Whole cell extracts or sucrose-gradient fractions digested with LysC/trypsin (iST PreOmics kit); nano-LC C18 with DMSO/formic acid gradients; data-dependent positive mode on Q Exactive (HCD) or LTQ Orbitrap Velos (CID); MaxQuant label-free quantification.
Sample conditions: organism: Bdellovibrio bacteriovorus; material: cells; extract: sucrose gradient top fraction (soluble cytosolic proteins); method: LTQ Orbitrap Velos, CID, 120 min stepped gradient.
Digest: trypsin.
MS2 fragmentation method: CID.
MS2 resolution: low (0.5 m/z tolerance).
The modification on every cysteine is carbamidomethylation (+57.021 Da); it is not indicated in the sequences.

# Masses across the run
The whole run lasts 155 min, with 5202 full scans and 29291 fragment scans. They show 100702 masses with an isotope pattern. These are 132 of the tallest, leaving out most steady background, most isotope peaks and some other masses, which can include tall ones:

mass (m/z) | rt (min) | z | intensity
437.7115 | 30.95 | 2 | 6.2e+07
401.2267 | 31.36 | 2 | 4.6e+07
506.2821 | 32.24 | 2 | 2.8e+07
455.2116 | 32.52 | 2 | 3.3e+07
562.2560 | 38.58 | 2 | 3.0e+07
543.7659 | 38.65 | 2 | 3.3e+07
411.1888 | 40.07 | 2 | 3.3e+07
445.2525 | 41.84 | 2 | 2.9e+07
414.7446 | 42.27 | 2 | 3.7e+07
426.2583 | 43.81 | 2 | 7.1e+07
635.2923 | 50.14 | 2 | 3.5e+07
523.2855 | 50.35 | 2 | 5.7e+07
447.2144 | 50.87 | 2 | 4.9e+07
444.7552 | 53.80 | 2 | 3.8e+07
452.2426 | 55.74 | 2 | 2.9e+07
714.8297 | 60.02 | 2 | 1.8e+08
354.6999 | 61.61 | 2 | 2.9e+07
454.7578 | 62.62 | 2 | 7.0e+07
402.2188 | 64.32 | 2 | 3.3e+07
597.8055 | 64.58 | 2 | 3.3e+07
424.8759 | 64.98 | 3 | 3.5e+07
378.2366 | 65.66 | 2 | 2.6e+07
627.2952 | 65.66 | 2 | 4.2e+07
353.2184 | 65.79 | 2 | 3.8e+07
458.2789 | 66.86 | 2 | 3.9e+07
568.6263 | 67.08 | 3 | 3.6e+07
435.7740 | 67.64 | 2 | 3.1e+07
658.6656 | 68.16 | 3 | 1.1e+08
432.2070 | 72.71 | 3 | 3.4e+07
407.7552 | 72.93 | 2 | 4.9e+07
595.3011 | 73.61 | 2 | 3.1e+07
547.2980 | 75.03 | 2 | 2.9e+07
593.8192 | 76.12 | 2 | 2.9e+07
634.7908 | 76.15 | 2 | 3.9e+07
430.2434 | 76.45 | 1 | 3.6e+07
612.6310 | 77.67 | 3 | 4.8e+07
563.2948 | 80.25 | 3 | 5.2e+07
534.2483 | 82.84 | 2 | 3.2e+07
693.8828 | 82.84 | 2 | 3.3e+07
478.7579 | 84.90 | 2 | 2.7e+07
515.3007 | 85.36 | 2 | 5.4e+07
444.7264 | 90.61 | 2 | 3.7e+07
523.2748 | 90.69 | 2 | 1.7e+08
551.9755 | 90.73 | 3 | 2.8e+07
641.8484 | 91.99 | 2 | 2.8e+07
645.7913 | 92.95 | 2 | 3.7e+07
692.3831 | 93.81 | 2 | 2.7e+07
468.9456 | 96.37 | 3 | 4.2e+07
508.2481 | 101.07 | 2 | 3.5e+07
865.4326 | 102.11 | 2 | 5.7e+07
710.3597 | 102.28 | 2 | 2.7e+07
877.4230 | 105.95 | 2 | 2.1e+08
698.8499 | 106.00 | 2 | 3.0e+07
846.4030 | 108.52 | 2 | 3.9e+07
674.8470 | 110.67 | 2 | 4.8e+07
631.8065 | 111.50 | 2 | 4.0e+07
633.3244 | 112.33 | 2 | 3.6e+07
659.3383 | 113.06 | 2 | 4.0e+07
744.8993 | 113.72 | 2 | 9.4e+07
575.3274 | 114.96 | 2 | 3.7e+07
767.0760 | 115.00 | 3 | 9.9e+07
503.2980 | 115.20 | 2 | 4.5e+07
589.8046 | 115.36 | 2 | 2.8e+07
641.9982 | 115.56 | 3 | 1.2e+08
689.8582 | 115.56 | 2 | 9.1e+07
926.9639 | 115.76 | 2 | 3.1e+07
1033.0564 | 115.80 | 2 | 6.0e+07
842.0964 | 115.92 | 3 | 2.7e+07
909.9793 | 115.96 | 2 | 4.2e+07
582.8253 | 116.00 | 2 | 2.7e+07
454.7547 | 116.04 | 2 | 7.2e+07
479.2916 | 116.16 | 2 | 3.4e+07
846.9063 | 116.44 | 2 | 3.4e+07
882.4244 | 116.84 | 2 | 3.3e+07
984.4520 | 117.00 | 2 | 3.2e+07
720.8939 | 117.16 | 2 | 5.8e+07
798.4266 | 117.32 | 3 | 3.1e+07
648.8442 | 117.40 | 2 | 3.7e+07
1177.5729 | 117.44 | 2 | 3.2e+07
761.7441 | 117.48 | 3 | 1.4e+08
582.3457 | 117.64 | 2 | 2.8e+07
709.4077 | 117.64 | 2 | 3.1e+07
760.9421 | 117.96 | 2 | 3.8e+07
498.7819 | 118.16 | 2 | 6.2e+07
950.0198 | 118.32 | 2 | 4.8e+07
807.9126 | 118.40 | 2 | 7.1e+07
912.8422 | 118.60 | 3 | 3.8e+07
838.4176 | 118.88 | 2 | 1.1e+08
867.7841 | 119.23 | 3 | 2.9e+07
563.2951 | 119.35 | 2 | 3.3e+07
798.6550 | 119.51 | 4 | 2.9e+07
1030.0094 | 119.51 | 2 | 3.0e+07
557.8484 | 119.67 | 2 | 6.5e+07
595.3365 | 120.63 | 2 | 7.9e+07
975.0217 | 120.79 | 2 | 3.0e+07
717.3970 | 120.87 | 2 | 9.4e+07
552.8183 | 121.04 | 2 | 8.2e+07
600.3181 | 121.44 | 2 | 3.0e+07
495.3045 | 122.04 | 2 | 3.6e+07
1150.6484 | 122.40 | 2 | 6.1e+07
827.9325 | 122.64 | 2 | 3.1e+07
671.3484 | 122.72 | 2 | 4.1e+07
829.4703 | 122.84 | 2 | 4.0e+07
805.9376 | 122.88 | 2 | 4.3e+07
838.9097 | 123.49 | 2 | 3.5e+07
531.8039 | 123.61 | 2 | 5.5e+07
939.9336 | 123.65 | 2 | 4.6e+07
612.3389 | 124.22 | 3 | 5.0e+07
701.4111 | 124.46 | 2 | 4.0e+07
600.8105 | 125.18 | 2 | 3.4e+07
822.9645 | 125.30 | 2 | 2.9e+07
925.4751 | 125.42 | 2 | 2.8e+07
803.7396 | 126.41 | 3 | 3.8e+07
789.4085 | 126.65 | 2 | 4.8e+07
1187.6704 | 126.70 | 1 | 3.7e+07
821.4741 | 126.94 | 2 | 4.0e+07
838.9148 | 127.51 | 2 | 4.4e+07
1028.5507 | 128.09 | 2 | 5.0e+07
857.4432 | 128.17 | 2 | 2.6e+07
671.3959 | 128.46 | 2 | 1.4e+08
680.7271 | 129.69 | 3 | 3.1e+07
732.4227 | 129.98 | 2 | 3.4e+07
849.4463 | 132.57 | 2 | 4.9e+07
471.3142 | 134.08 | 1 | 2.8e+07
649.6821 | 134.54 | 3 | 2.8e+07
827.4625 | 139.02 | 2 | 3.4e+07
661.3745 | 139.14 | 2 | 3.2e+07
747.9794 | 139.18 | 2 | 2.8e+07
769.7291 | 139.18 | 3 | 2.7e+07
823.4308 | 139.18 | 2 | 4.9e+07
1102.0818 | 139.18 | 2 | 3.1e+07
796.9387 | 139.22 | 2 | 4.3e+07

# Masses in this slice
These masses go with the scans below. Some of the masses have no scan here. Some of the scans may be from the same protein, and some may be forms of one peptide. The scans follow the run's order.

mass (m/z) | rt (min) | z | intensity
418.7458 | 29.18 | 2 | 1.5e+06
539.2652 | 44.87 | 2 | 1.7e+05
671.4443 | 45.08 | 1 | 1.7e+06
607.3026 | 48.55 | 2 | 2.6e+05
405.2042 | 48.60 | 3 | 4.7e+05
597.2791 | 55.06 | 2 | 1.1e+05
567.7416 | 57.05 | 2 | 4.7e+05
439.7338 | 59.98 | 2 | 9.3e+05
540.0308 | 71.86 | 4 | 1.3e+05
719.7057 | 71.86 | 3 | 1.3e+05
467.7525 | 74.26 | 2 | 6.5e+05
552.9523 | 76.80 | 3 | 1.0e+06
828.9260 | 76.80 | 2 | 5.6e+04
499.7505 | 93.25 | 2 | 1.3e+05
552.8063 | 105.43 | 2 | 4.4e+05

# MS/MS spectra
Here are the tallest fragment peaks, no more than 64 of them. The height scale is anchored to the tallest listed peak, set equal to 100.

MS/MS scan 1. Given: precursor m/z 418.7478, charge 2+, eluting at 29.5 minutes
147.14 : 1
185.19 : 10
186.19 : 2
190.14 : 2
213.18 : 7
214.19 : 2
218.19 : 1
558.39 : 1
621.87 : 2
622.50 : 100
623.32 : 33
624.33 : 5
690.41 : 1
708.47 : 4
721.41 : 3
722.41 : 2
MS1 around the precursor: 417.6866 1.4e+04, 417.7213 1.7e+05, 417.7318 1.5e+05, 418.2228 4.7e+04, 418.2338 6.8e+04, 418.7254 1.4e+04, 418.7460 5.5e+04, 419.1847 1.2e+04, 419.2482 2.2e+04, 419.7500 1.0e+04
Sequence: NVISYLK
Conf.: 70%
Also possible: IVTAAYAK, probability 5%
Source protein: S-adenosylmethionine:tRNA ribosyltransferase-isomerase (queA, A0AAQ1P1D8, Leptospira interrogans), if the peptide is right
Explained peaks, assuming the first:
| m/z | ion |
|---|---|
| 147.14 | y1 |
| 690.41 | b6 |

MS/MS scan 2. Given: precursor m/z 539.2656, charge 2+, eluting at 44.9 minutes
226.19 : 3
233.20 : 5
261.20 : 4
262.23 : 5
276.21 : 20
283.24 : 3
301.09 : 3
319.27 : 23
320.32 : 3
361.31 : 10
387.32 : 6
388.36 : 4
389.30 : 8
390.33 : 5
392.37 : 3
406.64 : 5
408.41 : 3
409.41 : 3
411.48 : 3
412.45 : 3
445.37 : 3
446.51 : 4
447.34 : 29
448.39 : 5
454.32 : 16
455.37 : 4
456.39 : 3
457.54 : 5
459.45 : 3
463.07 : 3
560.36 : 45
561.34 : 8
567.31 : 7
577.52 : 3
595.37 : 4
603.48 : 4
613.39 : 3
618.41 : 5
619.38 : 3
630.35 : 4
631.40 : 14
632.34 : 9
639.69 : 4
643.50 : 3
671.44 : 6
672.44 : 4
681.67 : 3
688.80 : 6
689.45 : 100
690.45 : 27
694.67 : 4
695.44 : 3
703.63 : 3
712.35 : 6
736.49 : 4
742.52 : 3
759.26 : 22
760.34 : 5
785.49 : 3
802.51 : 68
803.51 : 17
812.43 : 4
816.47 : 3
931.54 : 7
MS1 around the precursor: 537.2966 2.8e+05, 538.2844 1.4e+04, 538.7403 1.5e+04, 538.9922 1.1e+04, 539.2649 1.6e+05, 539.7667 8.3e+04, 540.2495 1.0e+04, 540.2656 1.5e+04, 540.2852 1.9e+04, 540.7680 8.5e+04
Sequence: AGM(+15.99)IEIQGDK
Conf.: 99%
Source protein: Putative translation initiation factor SUI1 (yciH, Q6MR67)
Explained peaks:
| m/z | ion |
|---|---|
| 262.23 | y2 |
| 319.27 | y3 |
| 447.34 | y4 |
| 560.36 | y5 |
| 689.45 | y6 |
| 802.51 | y7 |
| 276.21 | b3 |
| 389.30 | b4 |
| 631.40 | b6 |
| 816.47 | b8 |
| 671.44 | y6-H2O |
| 785.49 | y7-NH3 |
| 613.39 | b6-H2O |
| 742.52 | b7-NH3 |
| 361.31 | a4 |
| 448.39 | y4+i |
| 561.34 | y5+i |
| 690.45 | y6+i |
| 803.51 | y7+i |

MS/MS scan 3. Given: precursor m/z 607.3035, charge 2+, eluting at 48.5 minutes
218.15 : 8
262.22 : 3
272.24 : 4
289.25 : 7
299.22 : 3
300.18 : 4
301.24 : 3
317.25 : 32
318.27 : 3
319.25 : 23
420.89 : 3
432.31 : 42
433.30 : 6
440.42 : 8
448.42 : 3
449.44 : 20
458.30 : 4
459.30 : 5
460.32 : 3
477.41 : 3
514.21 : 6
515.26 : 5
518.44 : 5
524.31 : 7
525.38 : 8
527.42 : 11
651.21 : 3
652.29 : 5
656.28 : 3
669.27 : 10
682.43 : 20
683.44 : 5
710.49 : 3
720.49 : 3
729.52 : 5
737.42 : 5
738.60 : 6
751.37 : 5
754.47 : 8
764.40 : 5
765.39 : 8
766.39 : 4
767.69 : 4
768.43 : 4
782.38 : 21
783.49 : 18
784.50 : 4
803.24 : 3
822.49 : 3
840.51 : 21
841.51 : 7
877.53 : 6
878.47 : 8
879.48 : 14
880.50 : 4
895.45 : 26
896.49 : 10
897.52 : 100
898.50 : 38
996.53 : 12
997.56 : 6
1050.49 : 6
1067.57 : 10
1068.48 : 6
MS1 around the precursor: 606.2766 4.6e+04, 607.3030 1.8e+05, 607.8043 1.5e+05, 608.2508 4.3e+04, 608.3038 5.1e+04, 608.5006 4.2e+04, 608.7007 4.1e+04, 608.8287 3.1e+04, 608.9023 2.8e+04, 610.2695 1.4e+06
Sequence: CGVGGTHILGDK
Conf.: 99%
Source protein: Putative translation initiation factor SUI1 (yciH, Q6MR67)
Explained peaks:
| m/z | ion |
|---|---|
| 262.22 | y2 |
| 319.25 | y3 |
| 432.31 | y4 |
| 682.43 | y6 |
| 783.49 | y7 |
| 840.51 | y8 |
| 420.89 | y8²⁺ |
| 897.52 | y9 |
| 449.44 | y9²⁺ |
| 996.53 | y10 |
| 218.15 | b2 |
| 317.25 | b3 |
| 669.27 | b7 |
| 782.38 | b8 |
| 895.45 | b9 |
| 1067.57 | b11 |
| 822.49 | y8-H2O |
| 879.48 | y9-H2O |
| 440.42 | y9-H2O²⁺ |
| 299.22 | b3-H2O |
| 514.21 | b6-H2O |
| 651.21 | b7-H2O |
| 764.40 | b8-H2O |
| 877.53 | b9-H2O |
| 289.25 | a3 |
| 527.42 | y11²⁺ or y5-H2O |
| 765.39 | y7-H2O or b8-NH3 |
| 433.30 | y4+i |
| 683.44 | y6+i |
| 784.50 | y7+i |
| 841.51 | y8+i |
| 896.49 | b9+i |
| 898.50 | y9+i |
| 997.56 | y10+i |
| 1068.48 | b11+i |

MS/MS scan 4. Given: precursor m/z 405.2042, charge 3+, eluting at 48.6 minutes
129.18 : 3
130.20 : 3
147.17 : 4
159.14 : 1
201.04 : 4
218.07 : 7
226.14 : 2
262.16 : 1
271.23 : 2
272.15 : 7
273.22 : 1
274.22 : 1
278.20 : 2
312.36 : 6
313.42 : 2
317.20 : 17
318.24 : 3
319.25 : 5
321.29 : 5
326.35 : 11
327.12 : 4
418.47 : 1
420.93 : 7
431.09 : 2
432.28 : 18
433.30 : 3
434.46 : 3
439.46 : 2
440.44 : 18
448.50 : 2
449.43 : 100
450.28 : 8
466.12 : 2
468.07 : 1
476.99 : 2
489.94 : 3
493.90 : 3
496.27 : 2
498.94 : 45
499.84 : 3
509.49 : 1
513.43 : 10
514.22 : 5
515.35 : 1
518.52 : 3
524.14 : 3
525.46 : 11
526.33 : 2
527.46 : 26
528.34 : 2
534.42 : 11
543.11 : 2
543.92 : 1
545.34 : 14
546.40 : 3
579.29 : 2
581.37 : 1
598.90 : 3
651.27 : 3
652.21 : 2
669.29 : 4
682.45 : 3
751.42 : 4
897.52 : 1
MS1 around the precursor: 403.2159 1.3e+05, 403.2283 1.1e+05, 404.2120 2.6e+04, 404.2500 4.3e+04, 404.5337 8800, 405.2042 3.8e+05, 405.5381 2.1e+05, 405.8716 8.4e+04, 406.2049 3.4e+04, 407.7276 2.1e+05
Same neutral mass as scan 3, at another charge and at about the same time. The peaks in common include that scan's b3, b7, y3, y4, y6, y8²⁺, y9 and y9²⁺.
Sequence: CGVGGTHILGDK
Conf.: 99%
Source protein: Putative translation initiation factor SUI1 (yciH, Q6MR67)
Explained peaks:
| m/z | ion |
|---|---|
| 147.17 | y1 |
| 319.25 | y3 |
| 432.28 | y4 |
| 545.34 | y5 |
| 682.45 | y6 |
| 420.93 | y8²⁺ |
| 897.52 | y9 |
| 449.43 | y9²⁺ |
| 498.94 | y10²⁺ |
| 527.46 | y11²⁺ |
| 218.07 | b2 |
| 317.20 | b3 |
| 669.29 | b7 |
| 448.50 | b9²⁺ |
| 534.42 | b11²⁺ |
| 129.18 | y1-H2O |
| 440.44 | y9-H2O²⁺ |
| 651.27 | b7-H2O |
| 326.35 | b7-H2O²⁺ |
| 525.46 | b11-H2O²⁺ |
| 433.30 | y4+i |
| 546.40 | y5+i |

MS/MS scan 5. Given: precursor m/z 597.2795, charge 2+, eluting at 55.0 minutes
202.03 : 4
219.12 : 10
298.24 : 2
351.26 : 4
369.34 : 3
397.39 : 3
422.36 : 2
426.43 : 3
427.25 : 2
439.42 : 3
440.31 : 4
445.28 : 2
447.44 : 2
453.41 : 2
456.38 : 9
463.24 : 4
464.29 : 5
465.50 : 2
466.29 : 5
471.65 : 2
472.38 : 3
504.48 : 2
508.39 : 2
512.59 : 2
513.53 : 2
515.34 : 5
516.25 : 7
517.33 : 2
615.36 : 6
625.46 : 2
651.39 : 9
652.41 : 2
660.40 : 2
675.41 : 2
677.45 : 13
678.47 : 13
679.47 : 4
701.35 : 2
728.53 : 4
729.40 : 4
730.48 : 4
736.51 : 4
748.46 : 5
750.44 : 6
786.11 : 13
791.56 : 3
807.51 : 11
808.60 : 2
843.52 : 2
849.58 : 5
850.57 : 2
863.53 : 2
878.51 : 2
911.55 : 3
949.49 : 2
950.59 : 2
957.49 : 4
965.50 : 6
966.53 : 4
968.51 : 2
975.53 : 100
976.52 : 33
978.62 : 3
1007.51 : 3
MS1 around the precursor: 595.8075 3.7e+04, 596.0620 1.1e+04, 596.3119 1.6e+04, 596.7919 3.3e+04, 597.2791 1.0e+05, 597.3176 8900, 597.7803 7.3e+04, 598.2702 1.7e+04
Sequence: AM(+15.99)PAEVLDGM(+15.99)K
Conf.: 99%
Source protein: 3-oxoacyl-(Acyl carrier protein) reductase (fabG, Q6MR20)
Explained peaks:
| m/z | ion |
|---|---|
| 351.26 | y3 |
| 466.29 | y4 |
| 678.47 | y6 |
| 807.51 | y7 |
| 878.51 | y8 |
| 975.53 | y9 |
| 219.12 | b2 |
| 516.25 | b5 |
| 615.36 | b6 |
| 728.53 | b7 |
| 843.52 | b8 |
| 660.40 | y6-H2O |
| 957.49 | y9-H2O |
| 298.24 | b3-H2O |
| 369.34 | b4-H2O |
| 517.33 | b5+i |
| 679.47 | y6+i |
| 808.60 | y7+i |
| 976.52 | y9+i |

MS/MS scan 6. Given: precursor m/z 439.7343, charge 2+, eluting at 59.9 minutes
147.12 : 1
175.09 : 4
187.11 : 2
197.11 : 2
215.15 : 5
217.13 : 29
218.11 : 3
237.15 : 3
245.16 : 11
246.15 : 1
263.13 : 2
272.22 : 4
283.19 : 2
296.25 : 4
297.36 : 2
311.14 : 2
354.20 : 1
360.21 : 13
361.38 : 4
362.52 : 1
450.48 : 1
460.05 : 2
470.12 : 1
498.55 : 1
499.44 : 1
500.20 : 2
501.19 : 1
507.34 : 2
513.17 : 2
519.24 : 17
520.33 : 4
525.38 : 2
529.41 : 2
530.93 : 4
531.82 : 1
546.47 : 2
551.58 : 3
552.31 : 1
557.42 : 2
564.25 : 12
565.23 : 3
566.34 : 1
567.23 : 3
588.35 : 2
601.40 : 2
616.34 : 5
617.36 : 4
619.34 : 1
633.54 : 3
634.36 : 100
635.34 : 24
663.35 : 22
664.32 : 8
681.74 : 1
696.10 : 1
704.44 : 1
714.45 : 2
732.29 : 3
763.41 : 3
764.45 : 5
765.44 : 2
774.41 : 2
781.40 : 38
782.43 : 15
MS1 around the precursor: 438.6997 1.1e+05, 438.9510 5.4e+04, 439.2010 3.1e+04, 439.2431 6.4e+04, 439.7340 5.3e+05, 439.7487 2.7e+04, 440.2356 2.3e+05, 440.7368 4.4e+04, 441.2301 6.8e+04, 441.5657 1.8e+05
Sequence: DEQFLVK
Conf.: 55%
Source protein: Predicted exporter of the RND superfamily (Bd1992, Q6MLL5), if the peptide is right
Explained peaks:
| m/z | ion |
|---|---|
| 634.36 | y5 |
| 763.41 | y6 |
| 245.16 | b2 |
| 633.54 | b5 |
| 732.29 | b6 |
| 616.34 | b5-NH3 |
| 714.45 | b6-H2O |
| 217.13 | a2 |
| 635.34 | y5+i |

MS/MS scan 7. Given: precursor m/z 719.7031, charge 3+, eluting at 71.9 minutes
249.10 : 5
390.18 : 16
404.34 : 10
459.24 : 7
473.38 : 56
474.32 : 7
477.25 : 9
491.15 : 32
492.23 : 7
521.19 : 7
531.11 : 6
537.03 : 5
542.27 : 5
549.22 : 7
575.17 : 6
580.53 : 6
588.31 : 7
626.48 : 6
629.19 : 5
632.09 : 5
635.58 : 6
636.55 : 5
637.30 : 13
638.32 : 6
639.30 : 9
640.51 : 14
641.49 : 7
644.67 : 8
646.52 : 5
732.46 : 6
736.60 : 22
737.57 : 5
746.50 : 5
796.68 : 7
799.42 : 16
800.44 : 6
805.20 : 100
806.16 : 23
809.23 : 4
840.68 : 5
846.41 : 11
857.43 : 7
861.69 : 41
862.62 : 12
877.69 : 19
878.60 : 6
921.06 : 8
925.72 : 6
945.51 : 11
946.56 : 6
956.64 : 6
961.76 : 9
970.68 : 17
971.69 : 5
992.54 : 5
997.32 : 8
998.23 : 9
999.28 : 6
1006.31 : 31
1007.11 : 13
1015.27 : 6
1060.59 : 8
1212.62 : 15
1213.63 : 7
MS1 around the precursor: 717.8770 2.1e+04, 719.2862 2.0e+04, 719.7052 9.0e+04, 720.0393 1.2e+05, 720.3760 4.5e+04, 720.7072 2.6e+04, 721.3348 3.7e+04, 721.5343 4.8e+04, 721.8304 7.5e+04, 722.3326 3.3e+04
Sequence: YGSQIHIAQVDVGNRDSVAK
Conf.: 99%
Source protein: 3-oxoacyl-(Acyl carrier protein) reductase (fabG, Q6MR20)
Explained peaks:
| m/z | ion |
|---|---|
| 404.34 | y4 |
| 846.41 | y8 |
| 945.51 | y9 |
| 473.38 | y9²⁺ |
| 1060.59 | y10 |
| 580.53 | y11²⁺ |
| 736.60 | y14²⁺ |
| 805.20 | y15²⁺ |
| 861.69 | y16²⁺ |
| 925.72 | y17²⁺ |
| 799.42 | b7 |
| 1212.62 | b11 |
| 877.69 | b16²⁺ |
| 921.06 | b17²⁺ |
| 970.68 | b18²⁺ |
| 1006.31 | b19²⁺ |
| 961.76 | b18-H2O²⁺ |
| 800.44 | b7+i |
| 946.56 | y9+i |
| 1213.63 | b11+i |

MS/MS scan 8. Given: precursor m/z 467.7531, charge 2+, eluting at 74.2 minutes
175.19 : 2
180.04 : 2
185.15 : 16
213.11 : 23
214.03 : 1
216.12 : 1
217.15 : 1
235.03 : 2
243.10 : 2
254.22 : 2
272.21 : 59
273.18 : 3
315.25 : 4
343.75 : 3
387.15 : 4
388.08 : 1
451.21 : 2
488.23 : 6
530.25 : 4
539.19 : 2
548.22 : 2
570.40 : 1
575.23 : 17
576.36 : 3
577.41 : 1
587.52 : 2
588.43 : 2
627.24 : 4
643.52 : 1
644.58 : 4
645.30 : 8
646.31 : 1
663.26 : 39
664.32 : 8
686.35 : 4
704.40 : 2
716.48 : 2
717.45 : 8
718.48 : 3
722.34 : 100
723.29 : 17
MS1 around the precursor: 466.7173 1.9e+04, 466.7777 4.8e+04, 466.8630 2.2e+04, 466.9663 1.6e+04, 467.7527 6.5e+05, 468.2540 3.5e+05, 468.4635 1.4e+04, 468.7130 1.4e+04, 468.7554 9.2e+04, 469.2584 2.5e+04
Sequence: LVFSTDPR
Conf.: 99%
Source protein: Putative translation initiation factor SUI1 (yciH, Q6MR67)
Explained peaks:
| m/z | ion |
|---|---|
| 175.19 | y1 |
| 272.21 | y2 |
| 387.15 | y3 |
| 488.23 | y4 |
| 575.23 | y5 |
| 722.34 | y6 |
| 213.11 | b2 |
| 663.26 | b6 |
| 704.40 | y6-H2O |
| 530.25 | b5-H2O |
| 645.30 | b6-H2O |
| 185.15 | a2 |
| 388.08 | y3+i |
| 576.36 | y5+i |
| 646.31 | b6-H2O+i |
| 664.32 | b6+i |
| 723.29 | y6+i |

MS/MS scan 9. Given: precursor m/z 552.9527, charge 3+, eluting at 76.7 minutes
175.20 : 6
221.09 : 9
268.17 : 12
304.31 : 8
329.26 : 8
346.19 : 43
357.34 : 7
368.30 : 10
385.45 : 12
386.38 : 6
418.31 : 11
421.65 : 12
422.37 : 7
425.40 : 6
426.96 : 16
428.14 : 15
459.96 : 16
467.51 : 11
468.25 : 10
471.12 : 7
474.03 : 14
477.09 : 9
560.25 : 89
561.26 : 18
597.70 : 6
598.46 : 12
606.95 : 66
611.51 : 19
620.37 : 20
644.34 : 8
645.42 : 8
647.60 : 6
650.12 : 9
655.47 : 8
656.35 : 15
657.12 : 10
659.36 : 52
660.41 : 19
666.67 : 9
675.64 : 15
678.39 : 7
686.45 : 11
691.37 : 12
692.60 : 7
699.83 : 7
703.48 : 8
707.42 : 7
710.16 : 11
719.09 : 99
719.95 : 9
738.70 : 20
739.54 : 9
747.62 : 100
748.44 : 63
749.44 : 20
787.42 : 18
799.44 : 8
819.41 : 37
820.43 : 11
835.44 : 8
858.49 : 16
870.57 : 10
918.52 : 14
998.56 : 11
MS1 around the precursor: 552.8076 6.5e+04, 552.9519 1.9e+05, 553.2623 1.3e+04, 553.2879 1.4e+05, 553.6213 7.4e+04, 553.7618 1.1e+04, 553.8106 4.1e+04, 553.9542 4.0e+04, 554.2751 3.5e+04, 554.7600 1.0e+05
Relative to scan 7, this peptide measures about 500.25 Da lighter. Shared peaks include scan 7's b7. Moved by the same mass, divided by the ion's charge: that scan's y8 to 346.19 (y3 here), y10 to 560.25 (y5 here), y16²⁺ to 611.51 (y11²⁺ here), y17²⁺ to 675.64 (y12²⁺ here).
Sequence: YGSQIHIAQVDVGNR
Conf.: 99%
Source protein: 3-oxoacyl-(Acyl carrier protein) reductase (fabG, Q6MR20)
Explained peaks:
| m/z | ion |
|---|---|
| 175.20 | y1 |
| 346.19 | y3 |
| 560.25 | y5 |
| 659.36 | y6 |
| 787.42 | y7 |
| 858.49 | y8 |
| 611.51 | y11²⁺ |
| 675.64 | y12²⁺ |
| 719.09 | y13²⁺ |
| 747.62 | y14²⁺ |
| 221.09 | b2 |
| 686.45 | b6 |
| 799.44 | b7 |
| 870.57 | b8 |
| 998.56 | b9 |
| 606.95 | b11²⁺ |
| 656.35 | b12²⁺ |
| 426.96 | b8-H2O²⁺ |
| 561.26 | y5+i |
| 660.41 | y6+i |

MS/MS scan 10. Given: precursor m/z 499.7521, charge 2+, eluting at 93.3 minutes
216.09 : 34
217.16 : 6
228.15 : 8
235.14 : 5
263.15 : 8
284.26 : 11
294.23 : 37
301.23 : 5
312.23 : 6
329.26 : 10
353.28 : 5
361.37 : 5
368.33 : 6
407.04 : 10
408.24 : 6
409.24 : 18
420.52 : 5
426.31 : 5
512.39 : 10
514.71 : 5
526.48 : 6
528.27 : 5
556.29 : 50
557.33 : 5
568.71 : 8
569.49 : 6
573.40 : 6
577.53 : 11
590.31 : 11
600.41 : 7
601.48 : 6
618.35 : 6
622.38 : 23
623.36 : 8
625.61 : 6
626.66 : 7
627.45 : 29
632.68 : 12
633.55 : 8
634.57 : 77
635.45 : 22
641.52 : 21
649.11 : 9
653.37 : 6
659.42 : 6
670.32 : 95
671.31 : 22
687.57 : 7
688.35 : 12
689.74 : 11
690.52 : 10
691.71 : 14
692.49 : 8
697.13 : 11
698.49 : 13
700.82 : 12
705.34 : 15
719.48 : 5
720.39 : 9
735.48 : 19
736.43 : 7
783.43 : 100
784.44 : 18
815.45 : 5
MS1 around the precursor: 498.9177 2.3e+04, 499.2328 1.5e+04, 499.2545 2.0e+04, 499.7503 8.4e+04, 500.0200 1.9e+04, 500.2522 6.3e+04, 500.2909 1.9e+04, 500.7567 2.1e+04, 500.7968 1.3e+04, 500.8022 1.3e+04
Sequence: TNINFDFK
Conf.: 99%
Source protein: 3-oxoacyl-(Acyl carrier protein) reductase (fabG, Q6MR20)
Explained peaks:
| m/z | ion |
|---|---|
| 294.23 | y2 |
| 409.24 | y3 |
| 556.29 | y4 |
| 670.32 | y5 |
| 783.43 | y6 |
| 216.09 | b2 |
| 329.26 | b3 |
| 590.31 | b5 |
| 705.34 | b6 |
| 653.37 | y5-NH3 |
| 312.23 | b3-NH3 |
| 426.31 | b4-NH3 |
| 688.35 | b6-NH3 |
| 301.23 | a3 |
| 557.33 | y4+i |
| 671.31 | y5+i |
| 784.44 | y6+i |

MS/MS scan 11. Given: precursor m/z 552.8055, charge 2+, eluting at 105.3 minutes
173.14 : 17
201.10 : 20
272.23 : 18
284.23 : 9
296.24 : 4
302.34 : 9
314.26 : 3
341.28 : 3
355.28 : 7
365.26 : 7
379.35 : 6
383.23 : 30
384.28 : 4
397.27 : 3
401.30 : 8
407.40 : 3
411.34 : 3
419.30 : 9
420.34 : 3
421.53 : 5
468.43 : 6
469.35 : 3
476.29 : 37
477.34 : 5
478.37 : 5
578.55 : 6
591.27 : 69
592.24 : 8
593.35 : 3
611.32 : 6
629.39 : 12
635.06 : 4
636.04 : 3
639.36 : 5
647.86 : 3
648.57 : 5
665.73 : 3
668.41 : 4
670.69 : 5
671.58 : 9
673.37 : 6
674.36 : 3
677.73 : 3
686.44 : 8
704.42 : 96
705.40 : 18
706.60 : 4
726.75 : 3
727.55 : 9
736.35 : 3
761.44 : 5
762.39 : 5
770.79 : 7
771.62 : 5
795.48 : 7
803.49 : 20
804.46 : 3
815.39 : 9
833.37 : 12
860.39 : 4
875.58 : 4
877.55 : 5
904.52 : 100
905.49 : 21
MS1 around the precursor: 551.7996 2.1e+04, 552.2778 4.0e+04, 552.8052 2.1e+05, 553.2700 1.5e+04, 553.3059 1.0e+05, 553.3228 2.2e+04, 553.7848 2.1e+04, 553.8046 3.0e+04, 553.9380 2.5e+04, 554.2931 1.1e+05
Sequence: TVTVLDGFPR
Conf.: 99%
Source protein: Putative translation initiation factor SUI1 (yciH, Q6MR67)
Explained peaks:
| m/z | ion |
|---|---|
| 272.23 | y2 |
| 419.30 | y3 |
| 476.29 | y4 |
| 591.27 | y5 |
| 296.24 | y5²⁺ |
| 704.42 | y6 |
| 803.49 | y7 |
| 904.52 | y8 |
| 201.10 | b2 |
| 302.34 | b3 |
| 401.30 | b4 |
| 629.39 | b6 |
| 833.37 | b8 |
| 284.23 | b3-H2O |
| 383.23 | b4-H2O |
| 611.32 | b6-H2O |
| 668.41 | b7-H2O |
| 815.39 | b8-H2O |
| 173.14 | a2 |
| 420.34 | y3+i |
| 477.34 | y4+i |
| 592.24 | y5+i |
| 705.40 | y6+i |
| 804.46 | y7+i |
| 905.49 | y8+i |

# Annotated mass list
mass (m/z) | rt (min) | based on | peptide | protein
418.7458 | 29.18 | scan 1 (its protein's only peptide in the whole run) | NVISYLK (uncertain) | queA, if the peptide is right (rests on one peptide)
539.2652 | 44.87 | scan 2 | AGM(+15.99)IEIQGDK | yciH
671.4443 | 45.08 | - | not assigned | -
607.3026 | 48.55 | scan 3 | CGVGGTHILGDK | yciH
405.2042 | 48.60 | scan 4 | CGVGGTHILGDK | yciH
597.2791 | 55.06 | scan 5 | AM(+15.99)PAEVLDGM(+15.99)K | fabG
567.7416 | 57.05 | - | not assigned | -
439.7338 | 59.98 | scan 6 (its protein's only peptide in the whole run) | DEQFLVK (uncertain) | Predicted exporter of the RND superfamily (Q6MLL5), if the peptide is right (rests on one peptide)
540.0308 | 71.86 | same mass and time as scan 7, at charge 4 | YGSQIHIAQVDVGNRDSVAK | fabG
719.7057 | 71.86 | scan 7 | YGSQIHIAQVDVGNRDSVAK | fabG
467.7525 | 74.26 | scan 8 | LVFSTDPR | yciH
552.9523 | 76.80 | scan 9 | YGSQIHIAQVDVGNR | fabG
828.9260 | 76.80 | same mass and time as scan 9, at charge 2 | YGSQIHIAQVDVGNR | fabG
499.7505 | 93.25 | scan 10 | TNINFDFK | fabG
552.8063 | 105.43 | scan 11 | TVTVLDGFPR | yciH

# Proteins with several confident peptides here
- Scans 2, 3, 4, 8 and 11: 4 peptides of Putative translation initiation factor SUI1 (yciH, Q6MR67). These scans cover residues 6-13, 56-65 and 81-102 of its 120 residues.
- Scans 5, 7, 9 and 10: 4 peptides of 3-oxoacyl-(Acyl carrier protein) reductase (fabG, Q6MR20). These scans cover residues 2-9, 57-76 and 197-207 of its 249 residues.